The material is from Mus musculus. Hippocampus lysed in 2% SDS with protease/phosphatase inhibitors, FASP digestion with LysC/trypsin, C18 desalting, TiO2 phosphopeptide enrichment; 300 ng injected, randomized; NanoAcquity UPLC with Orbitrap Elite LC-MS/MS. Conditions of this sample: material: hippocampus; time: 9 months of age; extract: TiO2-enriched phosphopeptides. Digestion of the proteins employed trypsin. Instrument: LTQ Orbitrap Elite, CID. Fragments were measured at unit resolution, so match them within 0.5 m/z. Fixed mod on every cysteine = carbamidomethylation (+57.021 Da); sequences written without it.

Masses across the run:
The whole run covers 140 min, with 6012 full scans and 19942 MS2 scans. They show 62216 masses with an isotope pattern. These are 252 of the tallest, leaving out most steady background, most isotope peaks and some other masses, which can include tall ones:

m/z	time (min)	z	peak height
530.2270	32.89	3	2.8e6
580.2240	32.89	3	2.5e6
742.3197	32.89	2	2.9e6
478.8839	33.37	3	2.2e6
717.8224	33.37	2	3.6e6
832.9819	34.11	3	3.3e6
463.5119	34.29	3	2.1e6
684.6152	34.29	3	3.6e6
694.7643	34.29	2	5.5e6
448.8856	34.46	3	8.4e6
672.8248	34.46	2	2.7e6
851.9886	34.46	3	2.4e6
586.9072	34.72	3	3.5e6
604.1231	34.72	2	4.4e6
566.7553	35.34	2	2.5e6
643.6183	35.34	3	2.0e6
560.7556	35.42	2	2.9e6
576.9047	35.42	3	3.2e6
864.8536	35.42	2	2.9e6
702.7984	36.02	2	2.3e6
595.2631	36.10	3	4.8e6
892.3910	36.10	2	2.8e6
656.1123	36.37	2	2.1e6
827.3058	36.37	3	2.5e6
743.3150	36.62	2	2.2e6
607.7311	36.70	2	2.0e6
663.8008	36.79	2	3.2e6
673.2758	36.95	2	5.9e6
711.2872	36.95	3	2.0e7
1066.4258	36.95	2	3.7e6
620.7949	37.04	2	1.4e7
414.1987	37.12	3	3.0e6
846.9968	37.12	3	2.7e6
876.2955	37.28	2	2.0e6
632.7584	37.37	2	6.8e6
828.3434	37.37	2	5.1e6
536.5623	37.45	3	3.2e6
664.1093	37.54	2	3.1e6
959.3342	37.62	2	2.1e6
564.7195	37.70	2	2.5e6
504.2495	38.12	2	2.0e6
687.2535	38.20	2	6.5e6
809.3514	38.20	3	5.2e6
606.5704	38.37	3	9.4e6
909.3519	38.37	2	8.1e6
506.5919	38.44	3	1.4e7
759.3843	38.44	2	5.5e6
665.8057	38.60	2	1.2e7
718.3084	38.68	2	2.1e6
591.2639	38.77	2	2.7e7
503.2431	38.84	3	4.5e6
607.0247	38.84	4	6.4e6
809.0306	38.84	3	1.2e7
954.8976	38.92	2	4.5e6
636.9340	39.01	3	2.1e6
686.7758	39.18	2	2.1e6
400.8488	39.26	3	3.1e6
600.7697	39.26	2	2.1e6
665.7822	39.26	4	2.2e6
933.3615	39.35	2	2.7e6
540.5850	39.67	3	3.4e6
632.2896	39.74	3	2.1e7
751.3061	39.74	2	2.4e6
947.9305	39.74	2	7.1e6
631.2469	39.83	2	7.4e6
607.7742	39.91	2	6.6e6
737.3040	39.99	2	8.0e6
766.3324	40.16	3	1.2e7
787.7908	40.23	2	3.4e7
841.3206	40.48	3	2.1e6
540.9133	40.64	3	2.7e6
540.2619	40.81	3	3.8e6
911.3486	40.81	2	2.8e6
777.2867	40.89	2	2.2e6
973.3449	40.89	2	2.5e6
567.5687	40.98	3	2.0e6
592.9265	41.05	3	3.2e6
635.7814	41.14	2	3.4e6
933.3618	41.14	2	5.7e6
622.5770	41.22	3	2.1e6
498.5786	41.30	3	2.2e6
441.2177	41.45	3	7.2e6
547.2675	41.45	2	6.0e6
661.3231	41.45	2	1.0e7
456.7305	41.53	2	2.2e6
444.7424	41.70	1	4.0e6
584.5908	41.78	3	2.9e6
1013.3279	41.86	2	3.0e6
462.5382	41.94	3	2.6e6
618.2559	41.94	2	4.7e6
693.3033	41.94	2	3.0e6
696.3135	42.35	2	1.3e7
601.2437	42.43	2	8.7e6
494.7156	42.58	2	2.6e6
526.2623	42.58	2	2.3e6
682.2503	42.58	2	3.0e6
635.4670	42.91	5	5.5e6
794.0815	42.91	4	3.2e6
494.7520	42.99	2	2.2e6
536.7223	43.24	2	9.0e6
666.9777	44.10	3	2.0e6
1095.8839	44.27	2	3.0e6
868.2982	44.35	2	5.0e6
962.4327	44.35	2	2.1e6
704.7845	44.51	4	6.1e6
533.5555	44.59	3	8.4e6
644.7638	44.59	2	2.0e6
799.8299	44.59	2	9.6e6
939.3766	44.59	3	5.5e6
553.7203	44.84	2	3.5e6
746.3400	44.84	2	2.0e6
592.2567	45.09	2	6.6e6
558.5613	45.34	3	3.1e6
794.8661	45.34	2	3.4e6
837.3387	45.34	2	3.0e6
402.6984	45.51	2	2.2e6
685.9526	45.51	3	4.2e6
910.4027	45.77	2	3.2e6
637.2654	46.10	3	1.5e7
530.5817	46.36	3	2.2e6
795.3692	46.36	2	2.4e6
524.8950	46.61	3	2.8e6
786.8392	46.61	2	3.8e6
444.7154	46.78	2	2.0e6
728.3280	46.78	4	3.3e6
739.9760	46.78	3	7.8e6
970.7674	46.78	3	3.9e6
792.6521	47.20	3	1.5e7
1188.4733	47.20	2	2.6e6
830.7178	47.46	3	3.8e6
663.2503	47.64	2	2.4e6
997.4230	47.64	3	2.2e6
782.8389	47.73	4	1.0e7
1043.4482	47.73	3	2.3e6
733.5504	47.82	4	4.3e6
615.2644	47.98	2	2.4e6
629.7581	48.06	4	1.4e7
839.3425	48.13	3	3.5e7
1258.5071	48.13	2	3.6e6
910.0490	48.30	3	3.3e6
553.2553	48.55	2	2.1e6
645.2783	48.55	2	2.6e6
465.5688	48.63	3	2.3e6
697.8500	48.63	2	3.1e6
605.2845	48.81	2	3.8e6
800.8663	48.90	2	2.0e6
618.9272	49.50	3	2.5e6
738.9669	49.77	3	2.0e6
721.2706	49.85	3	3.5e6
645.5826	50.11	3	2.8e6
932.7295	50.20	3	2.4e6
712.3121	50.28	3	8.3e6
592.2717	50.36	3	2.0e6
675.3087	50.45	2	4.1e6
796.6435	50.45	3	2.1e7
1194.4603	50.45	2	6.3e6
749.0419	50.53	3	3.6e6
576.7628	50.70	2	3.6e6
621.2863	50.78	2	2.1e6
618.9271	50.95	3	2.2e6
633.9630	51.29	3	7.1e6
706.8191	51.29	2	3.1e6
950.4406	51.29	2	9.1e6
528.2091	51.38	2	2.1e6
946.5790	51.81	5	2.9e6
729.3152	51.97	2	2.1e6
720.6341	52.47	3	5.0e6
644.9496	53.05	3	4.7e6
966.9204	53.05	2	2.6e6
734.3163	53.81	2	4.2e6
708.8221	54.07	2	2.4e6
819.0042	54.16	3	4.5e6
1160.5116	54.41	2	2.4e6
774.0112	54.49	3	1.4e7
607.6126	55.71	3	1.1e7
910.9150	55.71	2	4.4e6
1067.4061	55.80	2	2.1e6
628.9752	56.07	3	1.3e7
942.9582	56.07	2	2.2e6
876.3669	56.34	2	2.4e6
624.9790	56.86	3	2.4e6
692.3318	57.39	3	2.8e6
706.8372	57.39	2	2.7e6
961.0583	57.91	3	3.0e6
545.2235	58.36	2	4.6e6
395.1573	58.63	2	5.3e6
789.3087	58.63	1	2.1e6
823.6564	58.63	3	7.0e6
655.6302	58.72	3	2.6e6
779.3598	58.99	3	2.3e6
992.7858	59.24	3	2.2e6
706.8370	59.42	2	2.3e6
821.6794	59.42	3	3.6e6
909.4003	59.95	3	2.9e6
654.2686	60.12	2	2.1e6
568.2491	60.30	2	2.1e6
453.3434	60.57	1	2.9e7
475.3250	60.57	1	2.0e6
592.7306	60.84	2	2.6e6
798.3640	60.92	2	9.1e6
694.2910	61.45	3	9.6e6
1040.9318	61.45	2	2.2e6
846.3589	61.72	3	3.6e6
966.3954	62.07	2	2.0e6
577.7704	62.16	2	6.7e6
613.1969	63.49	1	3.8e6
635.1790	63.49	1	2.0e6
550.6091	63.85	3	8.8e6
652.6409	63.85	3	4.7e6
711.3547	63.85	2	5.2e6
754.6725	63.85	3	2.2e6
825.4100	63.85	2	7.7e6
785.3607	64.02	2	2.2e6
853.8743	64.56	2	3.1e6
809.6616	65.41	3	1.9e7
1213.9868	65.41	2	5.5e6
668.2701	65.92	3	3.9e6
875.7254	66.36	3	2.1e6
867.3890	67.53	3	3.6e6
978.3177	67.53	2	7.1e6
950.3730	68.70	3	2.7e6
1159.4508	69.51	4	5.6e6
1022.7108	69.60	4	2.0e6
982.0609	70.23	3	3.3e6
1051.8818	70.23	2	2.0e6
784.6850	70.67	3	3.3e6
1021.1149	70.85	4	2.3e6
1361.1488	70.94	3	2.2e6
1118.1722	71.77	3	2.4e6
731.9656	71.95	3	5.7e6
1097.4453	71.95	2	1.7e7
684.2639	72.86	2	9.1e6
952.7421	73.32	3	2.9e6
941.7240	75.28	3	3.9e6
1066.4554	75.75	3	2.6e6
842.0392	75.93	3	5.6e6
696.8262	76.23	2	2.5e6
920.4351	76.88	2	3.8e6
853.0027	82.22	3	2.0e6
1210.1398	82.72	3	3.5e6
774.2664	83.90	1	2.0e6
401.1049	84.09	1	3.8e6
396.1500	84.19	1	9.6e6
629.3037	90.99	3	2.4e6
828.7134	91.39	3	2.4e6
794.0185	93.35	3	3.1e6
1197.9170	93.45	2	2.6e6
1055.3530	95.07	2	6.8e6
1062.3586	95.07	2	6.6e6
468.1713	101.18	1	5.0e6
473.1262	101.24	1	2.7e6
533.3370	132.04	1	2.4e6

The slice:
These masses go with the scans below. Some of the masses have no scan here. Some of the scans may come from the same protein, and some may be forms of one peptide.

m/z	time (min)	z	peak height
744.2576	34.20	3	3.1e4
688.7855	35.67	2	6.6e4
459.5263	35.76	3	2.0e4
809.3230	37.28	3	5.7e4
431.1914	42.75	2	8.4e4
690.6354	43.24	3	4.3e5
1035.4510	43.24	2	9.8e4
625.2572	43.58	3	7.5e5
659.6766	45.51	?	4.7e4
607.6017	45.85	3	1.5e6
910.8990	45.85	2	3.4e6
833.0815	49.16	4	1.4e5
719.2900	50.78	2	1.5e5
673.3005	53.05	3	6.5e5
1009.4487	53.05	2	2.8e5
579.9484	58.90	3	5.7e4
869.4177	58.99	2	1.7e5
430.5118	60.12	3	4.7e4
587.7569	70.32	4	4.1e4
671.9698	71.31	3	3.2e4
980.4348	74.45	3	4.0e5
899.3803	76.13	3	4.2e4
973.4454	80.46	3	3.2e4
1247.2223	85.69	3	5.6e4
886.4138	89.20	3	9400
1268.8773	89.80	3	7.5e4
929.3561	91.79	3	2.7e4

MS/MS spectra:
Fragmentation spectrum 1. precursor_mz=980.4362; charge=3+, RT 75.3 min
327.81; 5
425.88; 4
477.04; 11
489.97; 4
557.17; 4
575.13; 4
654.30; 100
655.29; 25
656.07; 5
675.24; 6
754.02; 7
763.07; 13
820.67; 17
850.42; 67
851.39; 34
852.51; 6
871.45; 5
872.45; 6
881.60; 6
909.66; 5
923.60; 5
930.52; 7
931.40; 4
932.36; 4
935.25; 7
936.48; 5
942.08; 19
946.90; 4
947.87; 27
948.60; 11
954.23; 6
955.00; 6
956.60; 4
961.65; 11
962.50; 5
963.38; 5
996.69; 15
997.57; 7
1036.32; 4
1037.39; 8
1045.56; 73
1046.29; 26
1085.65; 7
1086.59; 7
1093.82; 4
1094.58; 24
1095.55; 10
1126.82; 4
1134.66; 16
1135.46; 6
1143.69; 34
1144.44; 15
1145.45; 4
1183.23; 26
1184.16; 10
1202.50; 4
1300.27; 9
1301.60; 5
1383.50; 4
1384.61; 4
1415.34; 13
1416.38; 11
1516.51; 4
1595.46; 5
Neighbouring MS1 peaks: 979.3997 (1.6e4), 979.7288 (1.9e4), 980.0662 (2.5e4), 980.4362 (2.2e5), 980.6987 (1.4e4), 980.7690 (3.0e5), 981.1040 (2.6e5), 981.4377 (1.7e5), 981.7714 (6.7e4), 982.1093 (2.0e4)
Annotation:
557.17	y(5)
654.30	y(6)
850.42	y(8)
425.88	y(8)^2
763.07	y(14)^2
820.67	y(15)^2
954.23	y(18)^2
575.13	b(4)
1300.27	b(11)
1415.34	b(12)
1045.56	b(18)^2
1093.82	b(19)^2
1143.69	b(20)^2
477.04	b(4)-H3PO4
935.25	b(8)-H3PO4
1202.50	b(11)-H3PO4
1595.46	b(14)-H2O
932.36	b(17)-H3PO4^2
996.69	b(18)-H3PO4^2
1036.32	b(18)-H2O^2
1094.58	b(20)-H3PO4^2
1134.66	y(21)^2 or b(20)-H2O^2
1183.23	y(22)^2 or b(21)-H2O^2
947.87	parent-H3PO4^3
655.29	y(6) isotope
851.39	y(8) isotope
1416.38	b(12) isotope
Best match: TYET[+79.9663]PPPS[+79.9663]PGLDPTFSNQPVPPDAVR
Estimated confidence: 45%
Not ruled out: T[+79.9663]YETPPPS[+79.9663]PGLDPTFSNQPVPPDAVR (20%); TY[+79.9663]ETPPPS[+79.9663]PGLDPTFSNQPVPPDAVR (20%)
Same sequence; the site is what is uncertain.
From: MAGUK p55 subfamily member 2 (Mpp2, Q9WV34)

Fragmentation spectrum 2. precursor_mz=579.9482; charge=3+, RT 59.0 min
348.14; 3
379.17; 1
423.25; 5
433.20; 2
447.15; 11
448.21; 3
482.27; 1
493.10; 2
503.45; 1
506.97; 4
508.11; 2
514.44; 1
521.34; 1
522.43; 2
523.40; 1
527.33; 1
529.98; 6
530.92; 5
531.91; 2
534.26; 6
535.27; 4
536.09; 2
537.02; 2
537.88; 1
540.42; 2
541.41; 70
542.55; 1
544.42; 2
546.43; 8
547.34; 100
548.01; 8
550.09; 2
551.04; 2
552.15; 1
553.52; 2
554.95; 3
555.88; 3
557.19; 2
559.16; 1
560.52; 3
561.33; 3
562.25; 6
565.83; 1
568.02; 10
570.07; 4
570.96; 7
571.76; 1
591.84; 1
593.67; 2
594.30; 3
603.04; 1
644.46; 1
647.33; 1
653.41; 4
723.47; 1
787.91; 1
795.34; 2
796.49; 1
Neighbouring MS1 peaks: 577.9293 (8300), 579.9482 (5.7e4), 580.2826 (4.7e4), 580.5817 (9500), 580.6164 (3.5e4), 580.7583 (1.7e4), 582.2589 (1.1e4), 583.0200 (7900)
Annotation:
534.26	y(5)
423.25	y(8)^2
506.97	y(9)^2
447.15	b(8)^2 or b(9)-H3PO4^2
547.34	parent-H3PO4^3
Best match: IPESELGS[+79.9663]PTLTSAQK
Estimated confidence: 85%
Not ruled out: something unlisted (15%)
From: Tetratricopeptide repeat, ankyrin repeat and coiled-coil containing 2 (Tanc2, A0A140LJD2)

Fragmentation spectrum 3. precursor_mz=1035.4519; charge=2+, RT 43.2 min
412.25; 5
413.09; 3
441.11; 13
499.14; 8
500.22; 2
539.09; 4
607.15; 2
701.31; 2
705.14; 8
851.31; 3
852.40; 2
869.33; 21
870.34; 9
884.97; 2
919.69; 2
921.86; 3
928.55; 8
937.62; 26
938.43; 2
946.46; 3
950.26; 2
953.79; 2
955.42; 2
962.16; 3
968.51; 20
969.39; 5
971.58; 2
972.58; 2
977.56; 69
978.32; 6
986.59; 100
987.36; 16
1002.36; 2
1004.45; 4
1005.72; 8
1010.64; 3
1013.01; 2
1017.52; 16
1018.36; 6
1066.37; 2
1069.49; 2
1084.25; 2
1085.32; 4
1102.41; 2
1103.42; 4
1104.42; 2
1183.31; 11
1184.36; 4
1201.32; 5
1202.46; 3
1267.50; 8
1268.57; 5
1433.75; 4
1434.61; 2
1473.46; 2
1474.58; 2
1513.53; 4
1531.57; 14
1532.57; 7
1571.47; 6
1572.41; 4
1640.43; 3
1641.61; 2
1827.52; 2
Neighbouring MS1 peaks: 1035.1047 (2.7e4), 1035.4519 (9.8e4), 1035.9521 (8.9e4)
Annotation:
412.25	y(4)
499.14	y(5)
701.31	y(7)
869.33	y(9)
968.51	y(10)
1069.49	y(11)
1267.50	y(13)
1531.57	y(15)
539.09	b(4)
1102.41	b(9)
1201.32	b(10)
1571.47	b(14)
851.31	y(9)-H2O
1433.75	y(15)-H3PO4
1513.53	y(15)-H2O
441.11	b(4)-H3PO4
705.14	b(6)-H3PO4
1004.45	b(9)-H3PO4
1084.25	b(9)-H2O
1085.32	b(9)-NH3
1103.42	b(10)-H3PO4
1183.31	b(10)-H2O
1473.46	b(14)-H3PO4
1640.43	b(15)-H2O
986.59	parent-H3PO4^2
500.22	y(5) isotope
870.34	y(9) isotope
969.39	y(10) isotope
1104.42	b(10)-H3PO4 isotope
1202.46	b(10) isotope
1268.57	y(13) isotope
1474.58	b(14)-H3PO4 isotope
1532.57	y(15) isotope
1572.41	b(14) isotope
Best match: RS[+79.9663]SQPS[+79.9663]PTTVPASDSPPAK
Estimated confidence: 65%
Not ruled out: RSS[+79.9663]QPS[+79.9663]PTTVPASDSPPAK (30%)
Same sequence; the site is what is uncertain.
From: MAP7 domain-containing protein 1 (Map7d1, A2AJI0)

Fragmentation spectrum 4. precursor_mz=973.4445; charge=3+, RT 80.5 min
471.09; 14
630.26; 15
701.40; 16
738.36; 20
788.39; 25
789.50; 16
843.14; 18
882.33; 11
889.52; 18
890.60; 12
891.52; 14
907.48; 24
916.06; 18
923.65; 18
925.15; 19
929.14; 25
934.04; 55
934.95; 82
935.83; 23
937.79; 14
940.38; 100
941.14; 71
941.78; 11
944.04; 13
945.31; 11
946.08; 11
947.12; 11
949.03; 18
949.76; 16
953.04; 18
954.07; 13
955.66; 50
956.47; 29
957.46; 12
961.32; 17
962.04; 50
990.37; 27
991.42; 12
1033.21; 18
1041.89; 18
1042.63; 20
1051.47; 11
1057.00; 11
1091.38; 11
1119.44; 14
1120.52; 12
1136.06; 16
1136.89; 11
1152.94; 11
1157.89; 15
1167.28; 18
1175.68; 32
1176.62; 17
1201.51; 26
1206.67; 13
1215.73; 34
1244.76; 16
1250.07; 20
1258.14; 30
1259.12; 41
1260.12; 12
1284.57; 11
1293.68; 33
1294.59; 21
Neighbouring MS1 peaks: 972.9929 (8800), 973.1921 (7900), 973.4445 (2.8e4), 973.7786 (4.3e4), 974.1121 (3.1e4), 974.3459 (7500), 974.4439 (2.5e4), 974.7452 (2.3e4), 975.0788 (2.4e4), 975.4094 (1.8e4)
Annotation:
630.26	y(6)
701.40	y(7)
788.39	y(8)
889.52	y(9)
1119.44	y(11)
1041.89	y(21)^2
1175.68	y(24)^2
1259.12	y(25)^2
1051.47	b(10)
1201.51	b(24)^2
1258.14	b(25)^2
1293.68	b(26)^2
916.06	b(19)-H3PO4^2
1244.76	b(26)-H3PO4^2
738.36	b(8)-H3PO4 or y(15)-H2O^2
789.50	y(8) isotope
890.60	y(9) isotope
1120.52	y(11) isotope
Best match: NSSLS[+79.9663]PGLNTSN[+0.9840]GDGSETETTSAILASVK
Estimated confidence: 85%
Not ruled out: something unlisted (15%)
From: Catenin delta-2 (Ctnnd2, O35927)

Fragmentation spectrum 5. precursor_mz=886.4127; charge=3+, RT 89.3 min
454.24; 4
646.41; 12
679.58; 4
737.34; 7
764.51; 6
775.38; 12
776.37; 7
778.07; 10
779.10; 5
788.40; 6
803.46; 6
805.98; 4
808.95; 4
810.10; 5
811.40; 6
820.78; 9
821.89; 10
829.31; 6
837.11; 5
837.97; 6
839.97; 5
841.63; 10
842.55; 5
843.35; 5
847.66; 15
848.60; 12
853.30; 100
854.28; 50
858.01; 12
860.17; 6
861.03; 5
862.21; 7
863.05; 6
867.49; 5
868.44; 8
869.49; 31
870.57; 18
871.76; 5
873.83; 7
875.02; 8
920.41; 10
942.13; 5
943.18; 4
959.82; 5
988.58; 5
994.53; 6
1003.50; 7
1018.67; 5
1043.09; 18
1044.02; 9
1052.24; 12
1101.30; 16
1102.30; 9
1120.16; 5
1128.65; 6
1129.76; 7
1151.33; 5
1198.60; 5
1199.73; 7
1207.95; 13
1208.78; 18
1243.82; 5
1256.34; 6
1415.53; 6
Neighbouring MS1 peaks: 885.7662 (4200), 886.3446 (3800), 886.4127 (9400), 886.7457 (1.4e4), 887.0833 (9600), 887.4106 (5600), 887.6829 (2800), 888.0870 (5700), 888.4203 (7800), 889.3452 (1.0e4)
Annotation:
646.41	y(6)
775.38	y(7)
1003.50	y(9)
764.51	y(13)^2
869.49	y(15)^2
1043.09	y(18)^2
1207.95	y(21)^2
920.41	b(8)
1243.82	b(11)
737.34	b(13)^2
942.13	b(16)^2
1128.65	b(19)^2
1256.34	b(22)^2
820.78	y(14)^2 or y(15)-H3PO4^2
853.30	parent-H3PO4^3
776.37	y(7) isotope
Best match: IEDSQPHIPLIDDT[+79.9663]DLEEDAALK
Estimated confidence: 99%
From: Plasma membrane calcium-transporting ATPase 2 (Atp2b2, Q9R0K7)

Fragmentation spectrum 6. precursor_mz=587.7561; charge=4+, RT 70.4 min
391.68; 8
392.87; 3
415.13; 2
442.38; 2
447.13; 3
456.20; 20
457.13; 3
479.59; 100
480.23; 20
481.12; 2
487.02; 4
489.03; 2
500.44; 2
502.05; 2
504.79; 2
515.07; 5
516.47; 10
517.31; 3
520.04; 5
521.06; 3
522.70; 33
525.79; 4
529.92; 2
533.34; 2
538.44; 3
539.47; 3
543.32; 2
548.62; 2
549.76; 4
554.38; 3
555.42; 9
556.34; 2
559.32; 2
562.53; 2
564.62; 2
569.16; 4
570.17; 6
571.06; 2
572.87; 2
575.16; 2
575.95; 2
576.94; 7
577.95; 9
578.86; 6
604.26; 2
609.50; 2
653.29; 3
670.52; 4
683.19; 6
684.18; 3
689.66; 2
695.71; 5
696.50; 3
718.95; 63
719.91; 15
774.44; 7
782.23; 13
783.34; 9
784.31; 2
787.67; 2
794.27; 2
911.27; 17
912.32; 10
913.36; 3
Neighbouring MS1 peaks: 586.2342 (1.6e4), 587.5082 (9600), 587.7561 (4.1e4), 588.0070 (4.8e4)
Annotation:
718.95	y(12)^2
479.59	y(12)^3
522.70	y(13)^3
520.04	b(4)
683.19	b(5)
782.23	b(6)
391.68	b(6)^2
911.27	b(7)
456.20	b(7)^2
684.18	b(5) isotope
912.32	b(7) isotope
Best match: DFQEYVEPGEDFPAS[+79.9663]PQRR with an M+1 precursor
Estimated confidence: 99%
From: Cytoplasmic dynein 1 light intermediate chain 1 (Dync1li1, Q8R1Q8)

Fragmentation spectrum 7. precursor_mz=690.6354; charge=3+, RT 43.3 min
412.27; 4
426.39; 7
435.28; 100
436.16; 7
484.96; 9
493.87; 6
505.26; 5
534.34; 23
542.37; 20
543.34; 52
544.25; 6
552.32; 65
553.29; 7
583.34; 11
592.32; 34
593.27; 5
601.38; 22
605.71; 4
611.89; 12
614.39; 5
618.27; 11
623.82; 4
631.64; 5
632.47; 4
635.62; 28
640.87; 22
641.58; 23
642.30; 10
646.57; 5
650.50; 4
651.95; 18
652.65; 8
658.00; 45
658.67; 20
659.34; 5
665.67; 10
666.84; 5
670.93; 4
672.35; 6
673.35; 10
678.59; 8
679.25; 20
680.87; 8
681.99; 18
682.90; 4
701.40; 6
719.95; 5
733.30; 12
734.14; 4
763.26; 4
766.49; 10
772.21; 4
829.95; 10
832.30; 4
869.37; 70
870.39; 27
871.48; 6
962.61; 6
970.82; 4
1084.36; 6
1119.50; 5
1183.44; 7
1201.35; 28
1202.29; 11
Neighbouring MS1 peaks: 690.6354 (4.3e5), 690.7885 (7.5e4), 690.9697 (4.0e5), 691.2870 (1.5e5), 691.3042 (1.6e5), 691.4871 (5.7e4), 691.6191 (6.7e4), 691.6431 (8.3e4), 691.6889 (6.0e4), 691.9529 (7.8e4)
Annotation:
412.27	y(4)
614.39	y(6)
701.40	y(7)
869.37	y(9)
435.28	y(9)^2
484.96	y(10)^2
1201.35	b(10)
601.38	b(10)^2
829.95	b(15)^2
962.61	b(18)^2
1084.36	b(9)-H2O
1183.44	b(10)-H2O
592.32	b(10)-H2O^2
640.87	b(11)-H2O^2
658.00	parent-H3PO4^3
1202.29	b(10) isotope
Best match: RSSQPS[+79.9663]PT[+79.9663]TVPASDSPPAK
Estimated confidence: 40%
Not ruled out: RSS[+79.9663]QPS[+79.9663]PTTVPASDSPPAK (15%); RS[+79.9663]SQPS[+79.9663]PTTVPASDSPPAK (15%); RSSQPS[+79.9663]PTT[+79.9663]VPASDSPPAK (5%); something unlisted (25%)
Same sequence; the site is what is uncertain.
From: MAP7 domain-containing protein 1 (Map7d1, A2AJI0), if the peptide is right

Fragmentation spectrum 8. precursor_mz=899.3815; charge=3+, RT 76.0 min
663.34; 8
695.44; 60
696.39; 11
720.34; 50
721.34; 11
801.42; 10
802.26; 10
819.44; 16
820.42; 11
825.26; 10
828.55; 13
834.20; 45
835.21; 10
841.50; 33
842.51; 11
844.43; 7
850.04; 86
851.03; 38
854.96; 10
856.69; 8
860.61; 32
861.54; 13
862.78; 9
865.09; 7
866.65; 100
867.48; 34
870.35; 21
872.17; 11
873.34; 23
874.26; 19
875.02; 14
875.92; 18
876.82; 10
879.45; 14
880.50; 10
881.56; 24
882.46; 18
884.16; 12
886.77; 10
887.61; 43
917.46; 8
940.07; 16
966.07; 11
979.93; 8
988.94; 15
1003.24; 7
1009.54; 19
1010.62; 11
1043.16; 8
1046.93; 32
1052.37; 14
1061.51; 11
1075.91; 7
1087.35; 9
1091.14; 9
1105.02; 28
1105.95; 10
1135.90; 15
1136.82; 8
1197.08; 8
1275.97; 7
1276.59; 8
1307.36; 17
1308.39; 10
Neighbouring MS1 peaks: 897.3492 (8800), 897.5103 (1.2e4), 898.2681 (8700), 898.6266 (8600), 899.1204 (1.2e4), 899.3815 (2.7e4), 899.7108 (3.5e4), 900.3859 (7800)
Annotation:
663.34	y(7)
720.34	y(8)
819.44	y(9)
695.44	y(15)^2
1105.02	y(22)^2
1307.36	b(12)
825.26	b(16)^2
988.94	b(19)^2
1275.97	b(26)^2
801.42	y(9)-H2O
834.20	b(17)-H3PO4^2
940.07	b(19)-H3PO4^2
979.93	b(19)-H2O^2
1091.14	b(23)-H3PO4^2
866.65	parent-H3PO4^3
721.34	y(8) isotope
1308.39	b(12) isotope
Best match: SDDGLSTAS[+79.9663]S[+79.9663]PEPGTSDLVGSASSALK
Estimated confidence: 35%
Not ruled out: SDDGLST[+79.9663]ASS[+79.9663]PEPGTSDLVGSASSALK (15%); SDDGLS[+79.9663]TASS[+79.9663]PEPGTSDLVGSASSALK (15%); S[+79.9663]DDGLSTASS[+79.9663]PEPGTSDLVGSASSALK (10%); something unlisted (25%)
Same sequence; the site is what is uncertain.
From: BCL11 transcription factor A (Bcl11a, Q9QYE3), if the peptide is right

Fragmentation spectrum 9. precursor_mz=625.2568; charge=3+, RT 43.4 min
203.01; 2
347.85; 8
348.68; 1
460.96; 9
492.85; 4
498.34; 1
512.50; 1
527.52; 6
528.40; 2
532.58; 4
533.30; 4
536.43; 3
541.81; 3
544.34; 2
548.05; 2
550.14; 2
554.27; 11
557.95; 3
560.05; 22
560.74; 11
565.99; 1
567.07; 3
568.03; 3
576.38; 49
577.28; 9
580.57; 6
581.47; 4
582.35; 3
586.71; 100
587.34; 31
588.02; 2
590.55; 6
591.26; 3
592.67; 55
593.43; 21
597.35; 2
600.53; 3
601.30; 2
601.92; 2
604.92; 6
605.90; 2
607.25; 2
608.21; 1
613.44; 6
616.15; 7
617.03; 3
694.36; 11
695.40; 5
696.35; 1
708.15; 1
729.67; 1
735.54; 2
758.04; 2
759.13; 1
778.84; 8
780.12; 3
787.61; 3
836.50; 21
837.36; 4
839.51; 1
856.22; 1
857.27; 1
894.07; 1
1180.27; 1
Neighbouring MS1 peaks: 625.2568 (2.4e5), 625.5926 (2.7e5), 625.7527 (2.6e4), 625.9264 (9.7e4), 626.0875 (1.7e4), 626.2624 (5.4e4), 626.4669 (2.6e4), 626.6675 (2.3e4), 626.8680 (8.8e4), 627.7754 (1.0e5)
Annotation:
597.35	y(5)
694.36	y(6)
347.85	y(6)^2
460.96	y(8)^2
587.34	y(10)^2
778.84	y(13)^2
836.50	y(14)^2
787.61	y(14)-H3PO4^2
856.22	b(8)-H3PO4
541.81	b(10)-H3PO4^2
592.67	parent-H3PO4^3
Best match: SDDS[+79.9663]KSSS[+79.9663]PEPVTHLK
Estimated confidence: 60%
Not ruled out: SDDSKS[+79.9663]SS[+79.9663]PEPVTHLK (15%); SDDS[+79.9663]KS[+79.9663]SSPEPVTHLK (10%); SDDS[+79.9663]KSS[+79.9663]SPEPVTHLK (5%)
Same sequence; the site is what is uncertain.
From: Rho GTPase-activating protein 1 (Arhgap1, Q5FWK3)

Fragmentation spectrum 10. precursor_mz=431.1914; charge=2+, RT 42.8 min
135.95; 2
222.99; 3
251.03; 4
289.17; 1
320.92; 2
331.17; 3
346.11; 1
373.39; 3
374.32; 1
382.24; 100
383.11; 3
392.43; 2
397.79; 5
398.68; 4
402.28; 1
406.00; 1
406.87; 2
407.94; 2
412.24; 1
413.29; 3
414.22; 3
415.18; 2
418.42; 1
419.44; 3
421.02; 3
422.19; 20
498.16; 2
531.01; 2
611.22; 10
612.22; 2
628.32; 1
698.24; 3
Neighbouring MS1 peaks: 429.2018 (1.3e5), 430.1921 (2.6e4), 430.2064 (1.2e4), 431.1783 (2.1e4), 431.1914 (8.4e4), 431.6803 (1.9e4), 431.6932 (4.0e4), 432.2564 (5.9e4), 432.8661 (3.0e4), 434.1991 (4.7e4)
Annotation:
331.17	y(3)
498.16	y(4)
611.22	y(5)
698.24	y(6)
251.03	b(2)
222.99	a(2)
382.24	parent-H3PO4^2
422.19	parent-H2O^2
612.22	y(5) isotope
Best match: YSLS[+79.9663]PSK
Estimated confidence: 75%
Not ruled out: something unlisted (25%)
From: E3 SUMO-protein ligase RanBP2 (Ranbp2, Q9ERU9), if the peptide is right

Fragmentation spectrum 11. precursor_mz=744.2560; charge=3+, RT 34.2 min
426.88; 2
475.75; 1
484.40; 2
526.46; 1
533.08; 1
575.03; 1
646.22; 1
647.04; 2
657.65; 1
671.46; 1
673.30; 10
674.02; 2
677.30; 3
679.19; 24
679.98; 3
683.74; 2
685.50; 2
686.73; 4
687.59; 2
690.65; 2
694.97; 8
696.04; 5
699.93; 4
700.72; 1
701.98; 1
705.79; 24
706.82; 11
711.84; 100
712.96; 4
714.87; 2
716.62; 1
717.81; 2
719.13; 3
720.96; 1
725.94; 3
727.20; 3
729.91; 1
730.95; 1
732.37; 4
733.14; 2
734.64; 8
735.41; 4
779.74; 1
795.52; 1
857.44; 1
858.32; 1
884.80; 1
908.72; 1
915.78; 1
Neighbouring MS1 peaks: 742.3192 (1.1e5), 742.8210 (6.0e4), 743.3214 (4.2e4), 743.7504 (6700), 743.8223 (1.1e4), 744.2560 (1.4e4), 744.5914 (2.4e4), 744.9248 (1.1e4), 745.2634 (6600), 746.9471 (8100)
Annotation:
673.30	y(17)-H3PO4^3
711.84	parent-H3PO4^3
Best match: DS[+79.9663]GHEESDQTDS[+79.9663]EHDVQR
Estimated confidence: 55%
Not ruled out: DSGHEESDQT[+79.9663]DS[+79.9663]EHDVQR (20%); DSGHEES[+79.9663]DQTDS[+79.9663]EHDVQR (10%); something unlisted (15%)
Same sequence; the site is what is uncertain.
From: Protocadherin-19 (Pcdh19, Q80TF3)

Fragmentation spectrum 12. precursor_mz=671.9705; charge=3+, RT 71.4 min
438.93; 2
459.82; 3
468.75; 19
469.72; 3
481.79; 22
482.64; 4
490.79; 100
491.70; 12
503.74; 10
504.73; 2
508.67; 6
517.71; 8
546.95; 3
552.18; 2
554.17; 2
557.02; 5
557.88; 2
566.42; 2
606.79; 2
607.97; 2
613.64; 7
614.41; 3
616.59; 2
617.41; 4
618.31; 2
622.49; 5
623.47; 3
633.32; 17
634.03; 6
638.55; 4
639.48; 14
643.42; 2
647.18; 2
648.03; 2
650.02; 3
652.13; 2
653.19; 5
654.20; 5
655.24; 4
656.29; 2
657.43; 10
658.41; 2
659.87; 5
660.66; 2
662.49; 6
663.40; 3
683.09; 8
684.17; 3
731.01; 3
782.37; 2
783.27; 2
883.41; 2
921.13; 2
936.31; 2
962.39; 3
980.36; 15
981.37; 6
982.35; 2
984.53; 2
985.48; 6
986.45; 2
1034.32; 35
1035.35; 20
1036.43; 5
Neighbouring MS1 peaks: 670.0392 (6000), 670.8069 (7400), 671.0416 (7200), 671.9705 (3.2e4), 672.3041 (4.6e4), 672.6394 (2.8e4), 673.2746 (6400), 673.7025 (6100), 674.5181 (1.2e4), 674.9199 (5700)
Annotation:
683.09	y(5)
782.37	y(6)
980.36	y(8)
490.79	y(8)^2
921.13	b(7)
1034.32	b(8)
481.79	y(8)-H2O^2
936.31	b(8)-H3PO4
468.75	b(8)-H3PO4^2
617.41	b(11)-H3PO4^2
657.43	b(11)-H2O^2
639.48	parent-H3PO4^3
684.17	y(5) isotope
981.37	y(8) isotope
1035.35	b(8) isotope
Best match: GTFRES[+79.9663]YIPTVEDTYR
Estimated confidence: 80%
Not ruled out: GT[+79.9663]FRESYIPTVEDTYR (20%)
Same sequence; the site is what is uncertain.
From: GTP-binding protein Di-Ras2 (Diras2, Q5PR73)

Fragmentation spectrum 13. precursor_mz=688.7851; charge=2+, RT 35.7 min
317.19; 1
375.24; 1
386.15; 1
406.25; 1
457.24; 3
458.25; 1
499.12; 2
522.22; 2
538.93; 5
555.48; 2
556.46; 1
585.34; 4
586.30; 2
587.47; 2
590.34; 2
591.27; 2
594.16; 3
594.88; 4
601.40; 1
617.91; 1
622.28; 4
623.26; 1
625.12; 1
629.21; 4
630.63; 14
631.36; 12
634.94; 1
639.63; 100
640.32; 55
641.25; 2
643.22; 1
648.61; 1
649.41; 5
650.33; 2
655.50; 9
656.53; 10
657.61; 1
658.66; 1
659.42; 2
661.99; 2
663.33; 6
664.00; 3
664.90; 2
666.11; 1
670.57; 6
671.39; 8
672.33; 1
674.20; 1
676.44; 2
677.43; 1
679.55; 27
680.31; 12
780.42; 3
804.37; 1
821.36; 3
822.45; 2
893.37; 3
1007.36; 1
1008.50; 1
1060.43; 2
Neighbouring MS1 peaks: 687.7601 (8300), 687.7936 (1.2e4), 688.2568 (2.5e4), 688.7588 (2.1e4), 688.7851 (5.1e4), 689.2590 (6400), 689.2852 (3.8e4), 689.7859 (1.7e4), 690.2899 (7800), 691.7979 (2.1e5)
Annotation:
622.28	y(6)
780.42	y(8)
893.37	y(9)
386.15	b(3)-H3PO4
639.63	parent-H3PO4^2
623.26	y(6) isotope
Best match: RCS[+79.9663]LTGSEGSSR
Estimated confidence: 99%
From: Probable G-protein coupled receptor 162 (Gpr162, Q3UN16)

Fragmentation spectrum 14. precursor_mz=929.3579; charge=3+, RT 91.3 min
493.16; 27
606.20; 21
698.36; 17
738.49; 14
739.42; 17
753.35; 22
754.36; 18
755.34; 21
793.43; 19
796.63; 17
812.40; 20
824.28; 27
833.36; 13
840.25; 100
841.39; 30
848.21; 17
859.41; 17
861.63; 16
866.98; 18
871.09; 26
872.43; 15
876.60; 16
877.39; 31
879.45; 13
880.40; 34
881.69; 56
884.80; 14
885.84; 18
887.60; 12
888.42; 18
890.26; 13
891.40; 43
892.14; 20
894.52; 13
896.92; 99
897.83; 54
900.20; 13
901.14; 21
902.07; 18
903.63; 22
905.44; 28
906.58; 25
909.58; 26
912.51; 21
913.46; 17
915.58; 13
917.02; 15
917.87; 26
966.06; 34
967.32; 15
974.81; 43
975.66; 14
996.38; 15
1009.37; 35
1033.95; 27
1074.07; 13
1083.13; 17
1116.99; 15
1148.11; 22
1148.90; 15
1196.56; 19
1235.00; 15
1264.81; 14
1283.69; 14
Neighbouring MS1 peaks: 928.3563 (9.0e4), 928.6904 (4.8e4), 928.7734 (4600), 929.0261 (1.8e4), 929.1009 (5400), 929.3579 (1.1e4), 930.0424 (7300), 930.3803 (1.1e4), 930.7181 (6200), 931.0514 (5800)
Annotation: none made
Best match: unidentified

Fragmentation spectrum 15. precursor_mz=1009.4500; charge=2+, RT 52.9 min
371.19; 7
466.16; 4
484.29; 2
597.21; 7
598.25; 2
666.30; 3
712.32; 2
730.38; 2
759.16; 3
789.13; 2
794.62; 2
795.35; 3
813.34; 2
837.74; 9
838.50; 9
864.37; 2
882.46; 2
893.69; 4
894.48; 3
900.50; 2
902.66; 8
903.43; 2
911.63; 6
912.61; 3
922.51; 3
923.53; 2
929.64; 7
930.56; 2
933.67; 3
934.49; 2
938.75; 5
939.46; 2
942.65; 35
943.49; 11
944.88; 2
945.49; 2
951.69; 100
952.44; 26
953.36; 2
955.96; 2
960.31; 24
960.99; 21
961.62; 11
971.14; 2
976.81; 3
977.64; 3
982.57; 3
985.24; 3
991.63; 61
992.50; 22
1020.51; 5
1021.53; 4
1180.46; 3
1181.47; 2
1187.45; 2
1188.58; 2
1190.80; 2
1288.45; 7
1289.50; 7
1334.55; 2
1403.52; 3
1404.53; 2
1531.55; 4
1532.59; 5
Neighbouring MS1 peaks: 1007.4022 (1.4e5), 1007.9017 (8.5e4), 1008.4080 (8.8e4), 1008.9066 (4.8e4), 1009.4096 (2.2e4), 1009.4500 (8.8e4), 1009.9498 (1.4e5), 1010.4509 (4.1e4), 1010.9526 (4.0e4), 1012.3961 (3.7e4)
Annotation:
371.19	y(3)
666.30	y(5)
795.35	y(6)
1020.51	y(8)
1187.45	y(9)
1288.45	y(10)
1403.52	y(11)
837.74	y(14)^2
730.38	b(7)
922.51	y(8)-H3PO4
484.29	b(5)-H2O
597.21	b(6)-H2O
712.32	b(7)-H2O
813.34	b(8)-H2O
900.50	b(9)-H3PO4
1334.55	b(12)-H2O
960.31	parent-H3PO4^2
598.25	b(6)-H2O isotope
1021.53	y(8) isotope
1289.50	y(10) isotope
1404.53	y(11) isotope
Best match: ETISAIDTS[+79.9663]PKENT[+79.9663]PVR
Estimated confidence: 95%
From: Protein shisa-6 (Shisa6, Q3UH99)

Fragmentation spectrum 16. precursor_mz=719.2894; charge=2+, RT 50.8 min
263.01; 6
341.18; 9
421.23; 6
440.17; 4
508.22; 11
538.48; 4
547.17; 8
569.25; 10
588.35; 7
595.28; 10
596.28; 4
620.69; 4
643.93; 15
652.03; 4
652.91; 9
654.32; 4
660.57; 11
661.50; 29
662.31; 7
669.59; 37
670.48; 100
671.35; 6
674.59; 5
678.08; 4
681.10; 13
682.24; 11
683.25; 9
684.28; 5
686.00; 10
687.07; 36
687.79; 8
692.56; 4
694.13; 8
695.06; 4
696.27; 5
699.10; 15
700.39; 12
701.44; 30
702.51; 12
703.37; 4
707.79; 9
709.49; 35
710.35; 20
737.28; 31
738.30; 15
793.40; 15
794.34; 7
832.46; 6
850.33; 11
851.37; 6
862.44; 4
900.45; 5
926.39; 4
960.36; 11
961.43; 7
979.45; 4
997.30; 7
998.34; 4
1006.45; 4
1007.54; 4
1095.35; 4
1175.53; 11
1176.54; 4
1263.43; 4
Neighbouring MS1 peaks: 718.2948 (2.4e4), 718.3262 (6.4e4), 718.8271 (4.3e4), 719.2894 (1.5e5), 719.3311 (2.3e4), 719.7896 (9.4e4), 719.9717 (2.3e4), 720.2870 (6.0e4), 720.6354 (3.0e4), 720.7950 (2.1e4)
Annotation:
421.23	y(3)
508.22	y(4)
595.28	y(5)
696.27	y(6)
793.40	y(7)
960.36	y(8)
1175.53	y(10)
588.35	y(10)^2
263.01	b(2)
1263.43	b(11)
862.44	y(8)-H3PO4
652.91	y(11)-H2O^2
547.17	b(5)-H3PO4
670.48	parent-H3PO4^2
596.28	y(5) isotope
794.34	y(7) isotope
961.43	y(8) isotope
1176.54	y(10) isotope
Best match: DM[+15.9949]SQS[+79.9663]PTSSFVR
Estimated confidence: 98%
From: Dedicator of cytokinesis protein 10 (Dock10, Q8BZN6)

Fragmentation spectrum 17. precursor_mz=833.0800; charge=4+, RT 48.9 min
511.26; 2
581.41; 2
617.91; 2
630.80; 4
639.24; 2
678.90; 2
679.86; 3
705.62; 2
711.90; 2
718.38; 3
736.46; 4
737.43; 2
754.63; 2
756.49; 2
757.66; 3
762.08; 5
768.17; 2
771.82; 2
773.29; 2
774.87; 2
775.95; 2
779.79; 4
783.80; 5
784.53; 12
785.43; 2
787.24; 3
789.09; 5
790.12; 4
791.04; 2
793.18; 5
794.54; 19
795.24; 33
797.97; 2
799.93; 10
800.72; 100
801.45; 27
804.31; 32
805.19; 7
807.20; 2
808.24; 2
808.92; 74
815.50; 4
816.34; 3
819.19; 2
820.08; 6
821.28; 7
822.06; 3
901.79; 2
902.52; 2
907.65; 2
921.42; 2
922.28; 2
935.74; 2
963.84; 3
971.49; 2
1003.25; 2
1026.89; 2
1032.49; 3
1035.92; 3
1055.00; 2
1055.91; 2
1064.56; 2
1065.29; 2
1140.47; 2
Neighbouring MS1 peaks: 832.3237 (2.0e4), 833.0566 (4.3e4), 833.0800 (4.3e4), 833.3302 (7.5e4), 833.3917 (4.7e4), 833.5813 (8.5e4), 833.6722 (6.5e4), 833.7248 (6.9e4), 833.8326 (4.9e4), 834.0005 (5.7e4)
Annotation:
800.72	b(14)^2
804.31	b(21)^3
821.28	y(7)-H3PO4
808.92	parent-H3PO4^4
Best match: HSSDVLKEESEDDQNHSDEDNT[+79.9663]EVS[+79.9663]PVK
Estimated confidence: 40%
Not ruled out: HSSDVLKEESEDDQNHS[+79.9663]DEDNTEVS[+79.9663]PVK (30%); HSSDVLKEES[+79.9663]EDDQNHSDEDNTEVS[+79.9663]PVK (10%); something unlisted (20%)
Same sequence; the site is what is uncertain.
From: Ras-specific guanine nucleotide-releasing factor 1 (Rasgrf1, P27671), if the peptide is right

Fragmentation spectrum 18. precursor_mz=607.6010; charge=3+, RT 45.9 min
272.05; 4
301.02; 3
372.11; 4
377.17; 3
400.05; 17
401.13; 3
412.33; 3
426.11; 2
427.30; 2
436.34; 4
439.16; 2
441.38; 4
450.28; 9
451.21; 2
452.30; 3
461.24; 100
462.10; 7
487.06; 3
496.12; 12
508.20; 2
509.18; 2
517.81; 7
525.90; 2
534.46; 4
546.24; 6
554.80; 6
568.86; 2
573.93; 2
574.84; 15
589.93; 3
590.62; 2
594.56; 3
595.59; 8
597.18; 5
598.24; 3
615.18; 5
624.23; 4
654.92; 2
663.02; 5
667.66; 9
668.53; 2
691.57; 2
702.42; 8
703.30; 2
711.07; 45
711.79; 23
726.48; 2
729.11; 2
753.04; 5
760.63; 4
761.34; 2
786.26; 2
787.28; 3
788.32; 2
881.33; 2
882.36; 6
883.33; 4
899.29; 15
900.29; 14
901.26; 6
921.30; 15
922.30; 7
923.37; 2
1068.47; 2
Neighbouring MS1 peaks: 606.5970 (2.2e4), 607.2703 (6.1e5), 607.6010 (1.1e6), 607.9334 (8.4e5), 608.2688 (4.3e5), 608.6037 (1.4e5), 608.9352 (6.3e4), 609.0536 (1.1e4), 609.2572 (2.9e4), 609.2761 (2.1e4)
Annotation:
272.05	y(2)
439.16	y(3)
496.12	y(4)
624.23	y(5)
921.30	y(8)
461.24	y(8)^2
517.81	y(9)^2
546.24	y(10)^2
667.66	y(12)^2
711.07	y(13)^2
301.02	b(3)
400.05	b(4)
487.06	b(5)
615.18	b(6)
786.26	b(8)
899.29	b(9)
450.28	b(9)^2
711.79	y(14)-H3PO4^2
597.18	b(6)-H2O
372.11	a(4)
574.84	parent-H3PO4^3
401.13	b(4) isotope
922.30	y(8) isotope
Best match: GDQVSQNGLPAEQGS[+79.9663]PR with an M+1 precursor
Estimated confidence: 90%
Not ruled out: T[+79.9663]S[+79.9663]FQEFLRRPDHK (5%)
More than one sequence is compatible with the scan.
From: Spectrin beta chain, non-erythrocytic 1 (Sptbn1, Q62261)

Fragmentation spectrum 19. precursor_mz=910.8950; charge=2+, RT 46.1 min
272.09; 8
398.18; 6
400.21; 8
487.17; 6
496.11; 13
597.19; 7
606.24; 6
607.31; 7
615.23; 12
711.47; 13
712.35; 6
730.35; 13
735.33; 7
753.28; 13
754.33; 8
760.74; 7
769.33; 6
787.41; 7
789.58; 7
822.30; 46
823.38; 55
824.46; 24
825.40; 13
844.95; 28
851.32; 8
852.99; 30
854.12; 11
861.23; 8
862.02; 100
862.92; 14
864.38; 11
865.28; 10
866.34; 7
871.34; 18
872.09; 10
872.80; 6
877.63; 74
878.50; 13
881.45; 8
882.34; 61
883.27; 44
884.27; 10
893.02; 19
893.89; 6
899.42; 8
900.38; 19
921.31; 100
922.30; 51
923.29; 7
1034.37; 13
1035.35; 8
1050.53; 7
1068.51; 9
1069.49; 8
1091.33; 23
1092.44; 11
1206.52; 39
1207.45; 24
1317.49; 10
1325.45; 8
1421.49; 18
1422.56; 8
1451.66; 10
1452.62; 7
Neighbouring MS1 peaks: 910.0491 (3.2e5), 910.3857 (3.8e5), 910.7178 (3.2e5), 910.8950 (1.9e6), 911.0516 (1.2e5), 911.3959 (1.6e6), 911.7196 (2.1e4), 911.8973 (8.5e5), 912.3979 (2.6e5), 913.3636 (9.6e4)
Annotation:
272.09	y(2)
496.11	y(4)
753.28	y(6)
921.31	y(8)
1034.37	y(9)
1091.33	y(10)
760.74	y(14)^2
400.21	b(4)
487.17	b(5)
615.23	b(6)
899.42	b(9)
398.18	y(4)-H3PO4
606.24	y(5)-H2O
735.33	y(6)-H2O
823.38	y(8)-H3PO4
711.47	y(14)-H3PO4^2
872.80	y(16)-H2O^2
597.19	b(6)-H2O
769.33	b(8)-NH3
1050.53	b(11)-NH3
871.34	a(9)
882.34	y(16)^2 or b(9)-NH3
861.23	parent-H3PO4^2
754.33	y(6) isotope
922.30	y(8) isotope
1035.35	y(9) isotope
1092.44	y(10) isotope
Best match: GDQVSQNGLPAEQGS[+79.9663]PR with an M+1 precursor
Estimated confidence: 90%
Not ruled out: T[+79.9663]S[+79.9663]FQEFLRRPDHK (5%)
More than one sequence is compatible with the scan.
From: Spectrin beta chain, non-erythrocytic 1 (Sptbn1, Q62261)

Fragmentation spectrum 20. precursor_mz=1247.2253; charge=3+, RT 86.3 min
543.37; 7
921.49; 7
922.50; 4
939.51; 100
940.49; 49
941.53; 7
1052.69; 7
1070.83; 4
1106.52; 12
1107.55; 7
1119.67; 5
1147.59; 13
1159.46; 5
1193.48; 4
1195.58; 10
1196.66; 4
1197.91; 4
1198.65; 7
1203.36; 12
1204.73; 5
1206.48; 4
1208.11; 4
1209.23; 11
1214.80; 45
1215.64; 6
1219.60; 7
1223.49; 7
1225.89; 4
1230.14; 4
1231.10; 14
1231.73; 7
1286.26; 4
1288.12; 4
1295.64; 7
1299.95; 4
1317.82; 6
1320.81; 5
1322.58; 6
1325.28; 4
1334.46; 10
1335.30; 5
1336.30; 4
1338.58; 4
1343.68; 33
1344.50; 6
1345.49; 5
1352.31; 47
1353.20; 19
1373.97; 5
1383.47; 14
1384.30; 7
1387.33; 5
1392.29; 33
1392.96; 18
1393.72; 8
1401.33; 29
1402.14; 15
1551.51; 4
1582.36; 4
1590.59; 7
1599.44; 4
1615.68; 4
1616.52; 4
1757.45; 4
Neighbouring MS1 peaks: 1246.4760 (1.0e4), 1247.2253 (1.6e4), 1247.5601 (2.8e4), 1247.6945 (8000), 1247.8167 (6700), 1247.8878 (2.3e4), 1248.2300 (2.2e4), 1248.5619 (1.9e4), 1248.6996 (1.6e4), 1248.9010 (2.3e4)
Annotation:
543.37	y(5)
939.51	y(9)
1052.69	y(10)
1615.68	y(30)^2
1106.52	b(11)
1219.60	b(12)
1320.81	b(13)
1119.67	b(21)^2
1401.33	b(26)^2
921.49	y(9)-H2O
1198.65	y(11)-NH3
1325.28	y(25)-H3PO4^2
1195.58	y(34)-H3PO4^3
1295.64	b(25)-H3PO4^2
1352.31	b(26)-H3PO4^2
1392.29	b(26)-H2O^2
1214.80	parent-H3PO4^3
940.49	y(9) isotope
1107.55	b(11) isotope
Best match: GHDLSPLASDILTNTS[+79.9663]GSM[+15.9949]DEGDDYLPPTTPAVEK
Estimated confidence: 35%
Not ruled out: GHDLSPLASDILTNTSGS[+79.9663]M[+15.9949]DEGDDYLPPTTPAVEK (30%); GHDLSPLASDILTNT[+79.9663]SGSM[+15.9949]DEGDDYLPPTTPAVEK (10%); GHDLSPLASDILT[+79.9663]NTSGSM[+15.9949]DEGDDYLPPTTPAVEK (5%); something unlisted (20%)
Same sequence; the site is what is uncertain.
From: Microtubule-associated protein 2 (Map2, P20357)

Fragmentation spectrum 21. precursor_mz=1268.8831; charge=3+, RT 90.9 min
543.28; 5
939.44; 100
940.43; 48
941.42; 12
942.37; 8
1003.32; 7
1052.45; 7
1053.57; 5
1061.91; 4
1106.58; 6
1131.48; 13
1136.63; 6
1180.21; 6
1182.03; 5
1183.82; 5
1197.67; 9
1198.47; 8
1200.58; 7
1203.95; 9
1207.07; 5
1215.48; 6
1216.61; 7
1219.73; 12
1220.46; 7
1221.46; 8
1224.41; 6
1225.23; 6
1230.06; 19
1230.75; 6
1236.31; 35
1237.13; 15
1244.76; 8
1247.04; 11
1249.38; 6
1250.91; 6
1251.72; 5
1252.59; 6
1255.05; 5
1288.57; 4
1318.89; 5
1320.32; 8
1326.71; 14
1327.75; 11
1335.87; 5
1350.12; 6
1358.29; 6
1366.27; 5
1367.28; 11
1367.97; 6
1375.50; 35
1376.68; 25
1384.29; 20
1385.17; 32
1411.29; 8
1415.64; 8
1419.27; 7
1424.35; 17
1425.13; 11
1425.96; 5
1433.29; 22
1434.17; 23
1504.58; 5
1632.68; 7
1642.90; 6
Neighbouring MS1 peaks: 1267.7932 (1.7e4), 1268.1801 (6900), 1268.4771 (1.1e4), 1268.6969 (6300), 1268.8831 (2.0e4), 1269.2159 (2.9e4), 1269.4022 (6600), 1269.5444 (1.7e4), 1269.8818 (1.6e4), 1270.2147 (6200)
Annotation:
543.28	y(5)
939.44	y(9)
1052.45	y(10)
1215.48	y(11)
1106.58	b(11)
1219.73	b(12)
1180.21	b(22)^2
1433.29	b(26)^2
1197.67	y(11)-H2O
1136.63	y(21)-H3PO4^2
1384.29	b(26)-H3PO4^2
1424.35	b(26)-H2O^2 or b(26)-NH3^2
1236.31	parent-H3PO4^3
940.43	y(9) isotope
1053.57	y(10) isotope
1198.47	y(11)-H2O isotope
Best match: GHDLSPLASDILTNTS[+79.9663]GS[+79.9663]MDEGDDYLPPTTPAVEK with an M+1 precursor
Estimated confidence: 15%
Not ruled out: GHDLSPLASDILTNT[+79.9663]SGS[+79.9663]MDEGDDYLPPTTPAVEK with an M+1 precursor (10%); GHDLSPLASDILTNT[+79.9663]S[+79.9663]GSMDEGDDYLPPTTPAVEK with an M+1 precursor (10%); GHDLS[+79.9663]PLASDILTNTSGS[+79.9663]MDEGDDYLPPTTPAVEK with an M+1 precursor (10%); something unlisted (55%)
Same sequence; the site is what is uncertain.
From: Microtubule-associated protein 2 (Map2, P20357), if the peptide is right

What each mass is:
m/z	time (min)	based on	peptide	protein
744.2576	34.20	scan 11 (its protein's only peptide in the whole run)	DS[+79.9663]GHEESDQTDS[+79.9663]EHDVQR (site uncertain)	Pcdh19 (rests on one peptide)
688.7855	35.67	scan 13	RCS[+79.9663]LTGSEGSSR	Gpr162
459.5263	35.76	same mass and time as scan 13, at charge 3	RCS[+79.9663]LTGSEGSSR	Gpr162
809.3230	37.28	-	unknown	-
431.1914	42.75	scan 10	YSLS[+79.9663]PSK (uncertain)	Ranbp2, if the peptide is right
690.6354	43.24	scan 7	RSSQPS[+79.9663]PT[+79.9663]TVPASDSPPAK (only a guess)	Map7d1, if the peptide is right
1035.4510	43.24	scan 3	RS[+79.9663]SQPS[+79.9663]PTTVPASDSPPAK (site uncertain)	Map7d1
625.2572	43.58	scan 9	SDDS[+79.9663]KSSS[+79.9663]PEPVTHLK (site uncertain)	Arhgap1
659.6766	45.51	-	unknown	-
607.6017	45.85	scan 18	GDQVSQNGLPAEQGS[+79.9663]PR with an M+1 precursor	Sptbn1
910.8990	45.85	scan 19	GDQVSQNGLPAEQGS[+79.9663]PR with an M+1 precursor	Sptbn1
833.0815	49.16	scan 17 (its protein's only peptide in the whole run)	HSSDVLKEESEDDQNHSDEDNT[+79.9663]EVS[+79.9663]PVK (only a guess)	Rasgrf1, if the peptide is right (rests on one peptide)
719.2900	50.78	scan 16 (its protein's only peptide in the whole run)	DM[+15.9949]SQS[+79.9663]PTSSFVR	Dock10 (rests on one peptide)
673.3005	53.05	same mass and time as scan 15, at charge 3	ETISAIDTS[+79.9663]PKENT[+79.9663]PVR	Shisa6
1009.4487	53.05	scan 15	ETISAIDTS[+79.9663]PKENT[+79.9663]PVR	Shisa6
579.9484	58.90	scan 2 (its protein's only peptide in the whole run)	IPESELGS[+79.9663]PTLTSAQK	Tanc2 (rests on one peptide)
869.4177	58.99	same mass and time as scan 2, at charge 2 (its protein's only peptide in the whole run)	IPESELGS[+79.9663]PTLTSAQK	Tanc2 (rests on one peptide)
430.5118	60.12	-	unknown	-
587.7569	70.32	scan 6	DFQEYVEPGEDFPAS[+79.9663]PQRR with an M+1 precursor	Dync1li1
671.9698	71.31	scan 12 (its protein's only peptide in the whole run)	GTFRES[+79.9663]YIPTVEDTYR (site uncertain)	Diras2 (rests on one peptide)
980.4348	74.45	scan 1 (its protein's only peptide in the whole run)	TYET[+79.9663]PPPS[+79.9663]PGLDPTFSNQPVPPDAVR (site uncertain)	Mpp2 (rests on one peptide)
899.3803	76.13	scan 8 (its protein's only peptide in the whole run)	SDDGLSTAS[+79.9663]S[+79.9663]PEPGTSDLVGSASSALK (only a guess)	Bcl11a, if the peptide is right (rests on one peptide)
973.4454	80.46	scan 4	NSSLS[+79.9663]PGLNTSN[+0.9840]GDGSETETTSAILASVK	Ctnnd2
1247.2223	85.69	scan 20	GHDLSPLASDILTNTS[+79.9663]GSM[+15.9949]DEGDDYLPPTTPAVEK (site uncertain)	Map2
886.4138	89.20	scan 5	IEDSQPHIPLIDDT[+79.9663]DLEEDAALK	Atp2b2
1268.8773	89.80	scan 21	GHDLSPLASDILTNTS[+79.9663]GS[+79.9663]MDEGDDYLPPTTPAVEK with an M+1 precursor (only a guess)	Map2, if the peptide is right
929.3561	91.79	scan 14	unknown	-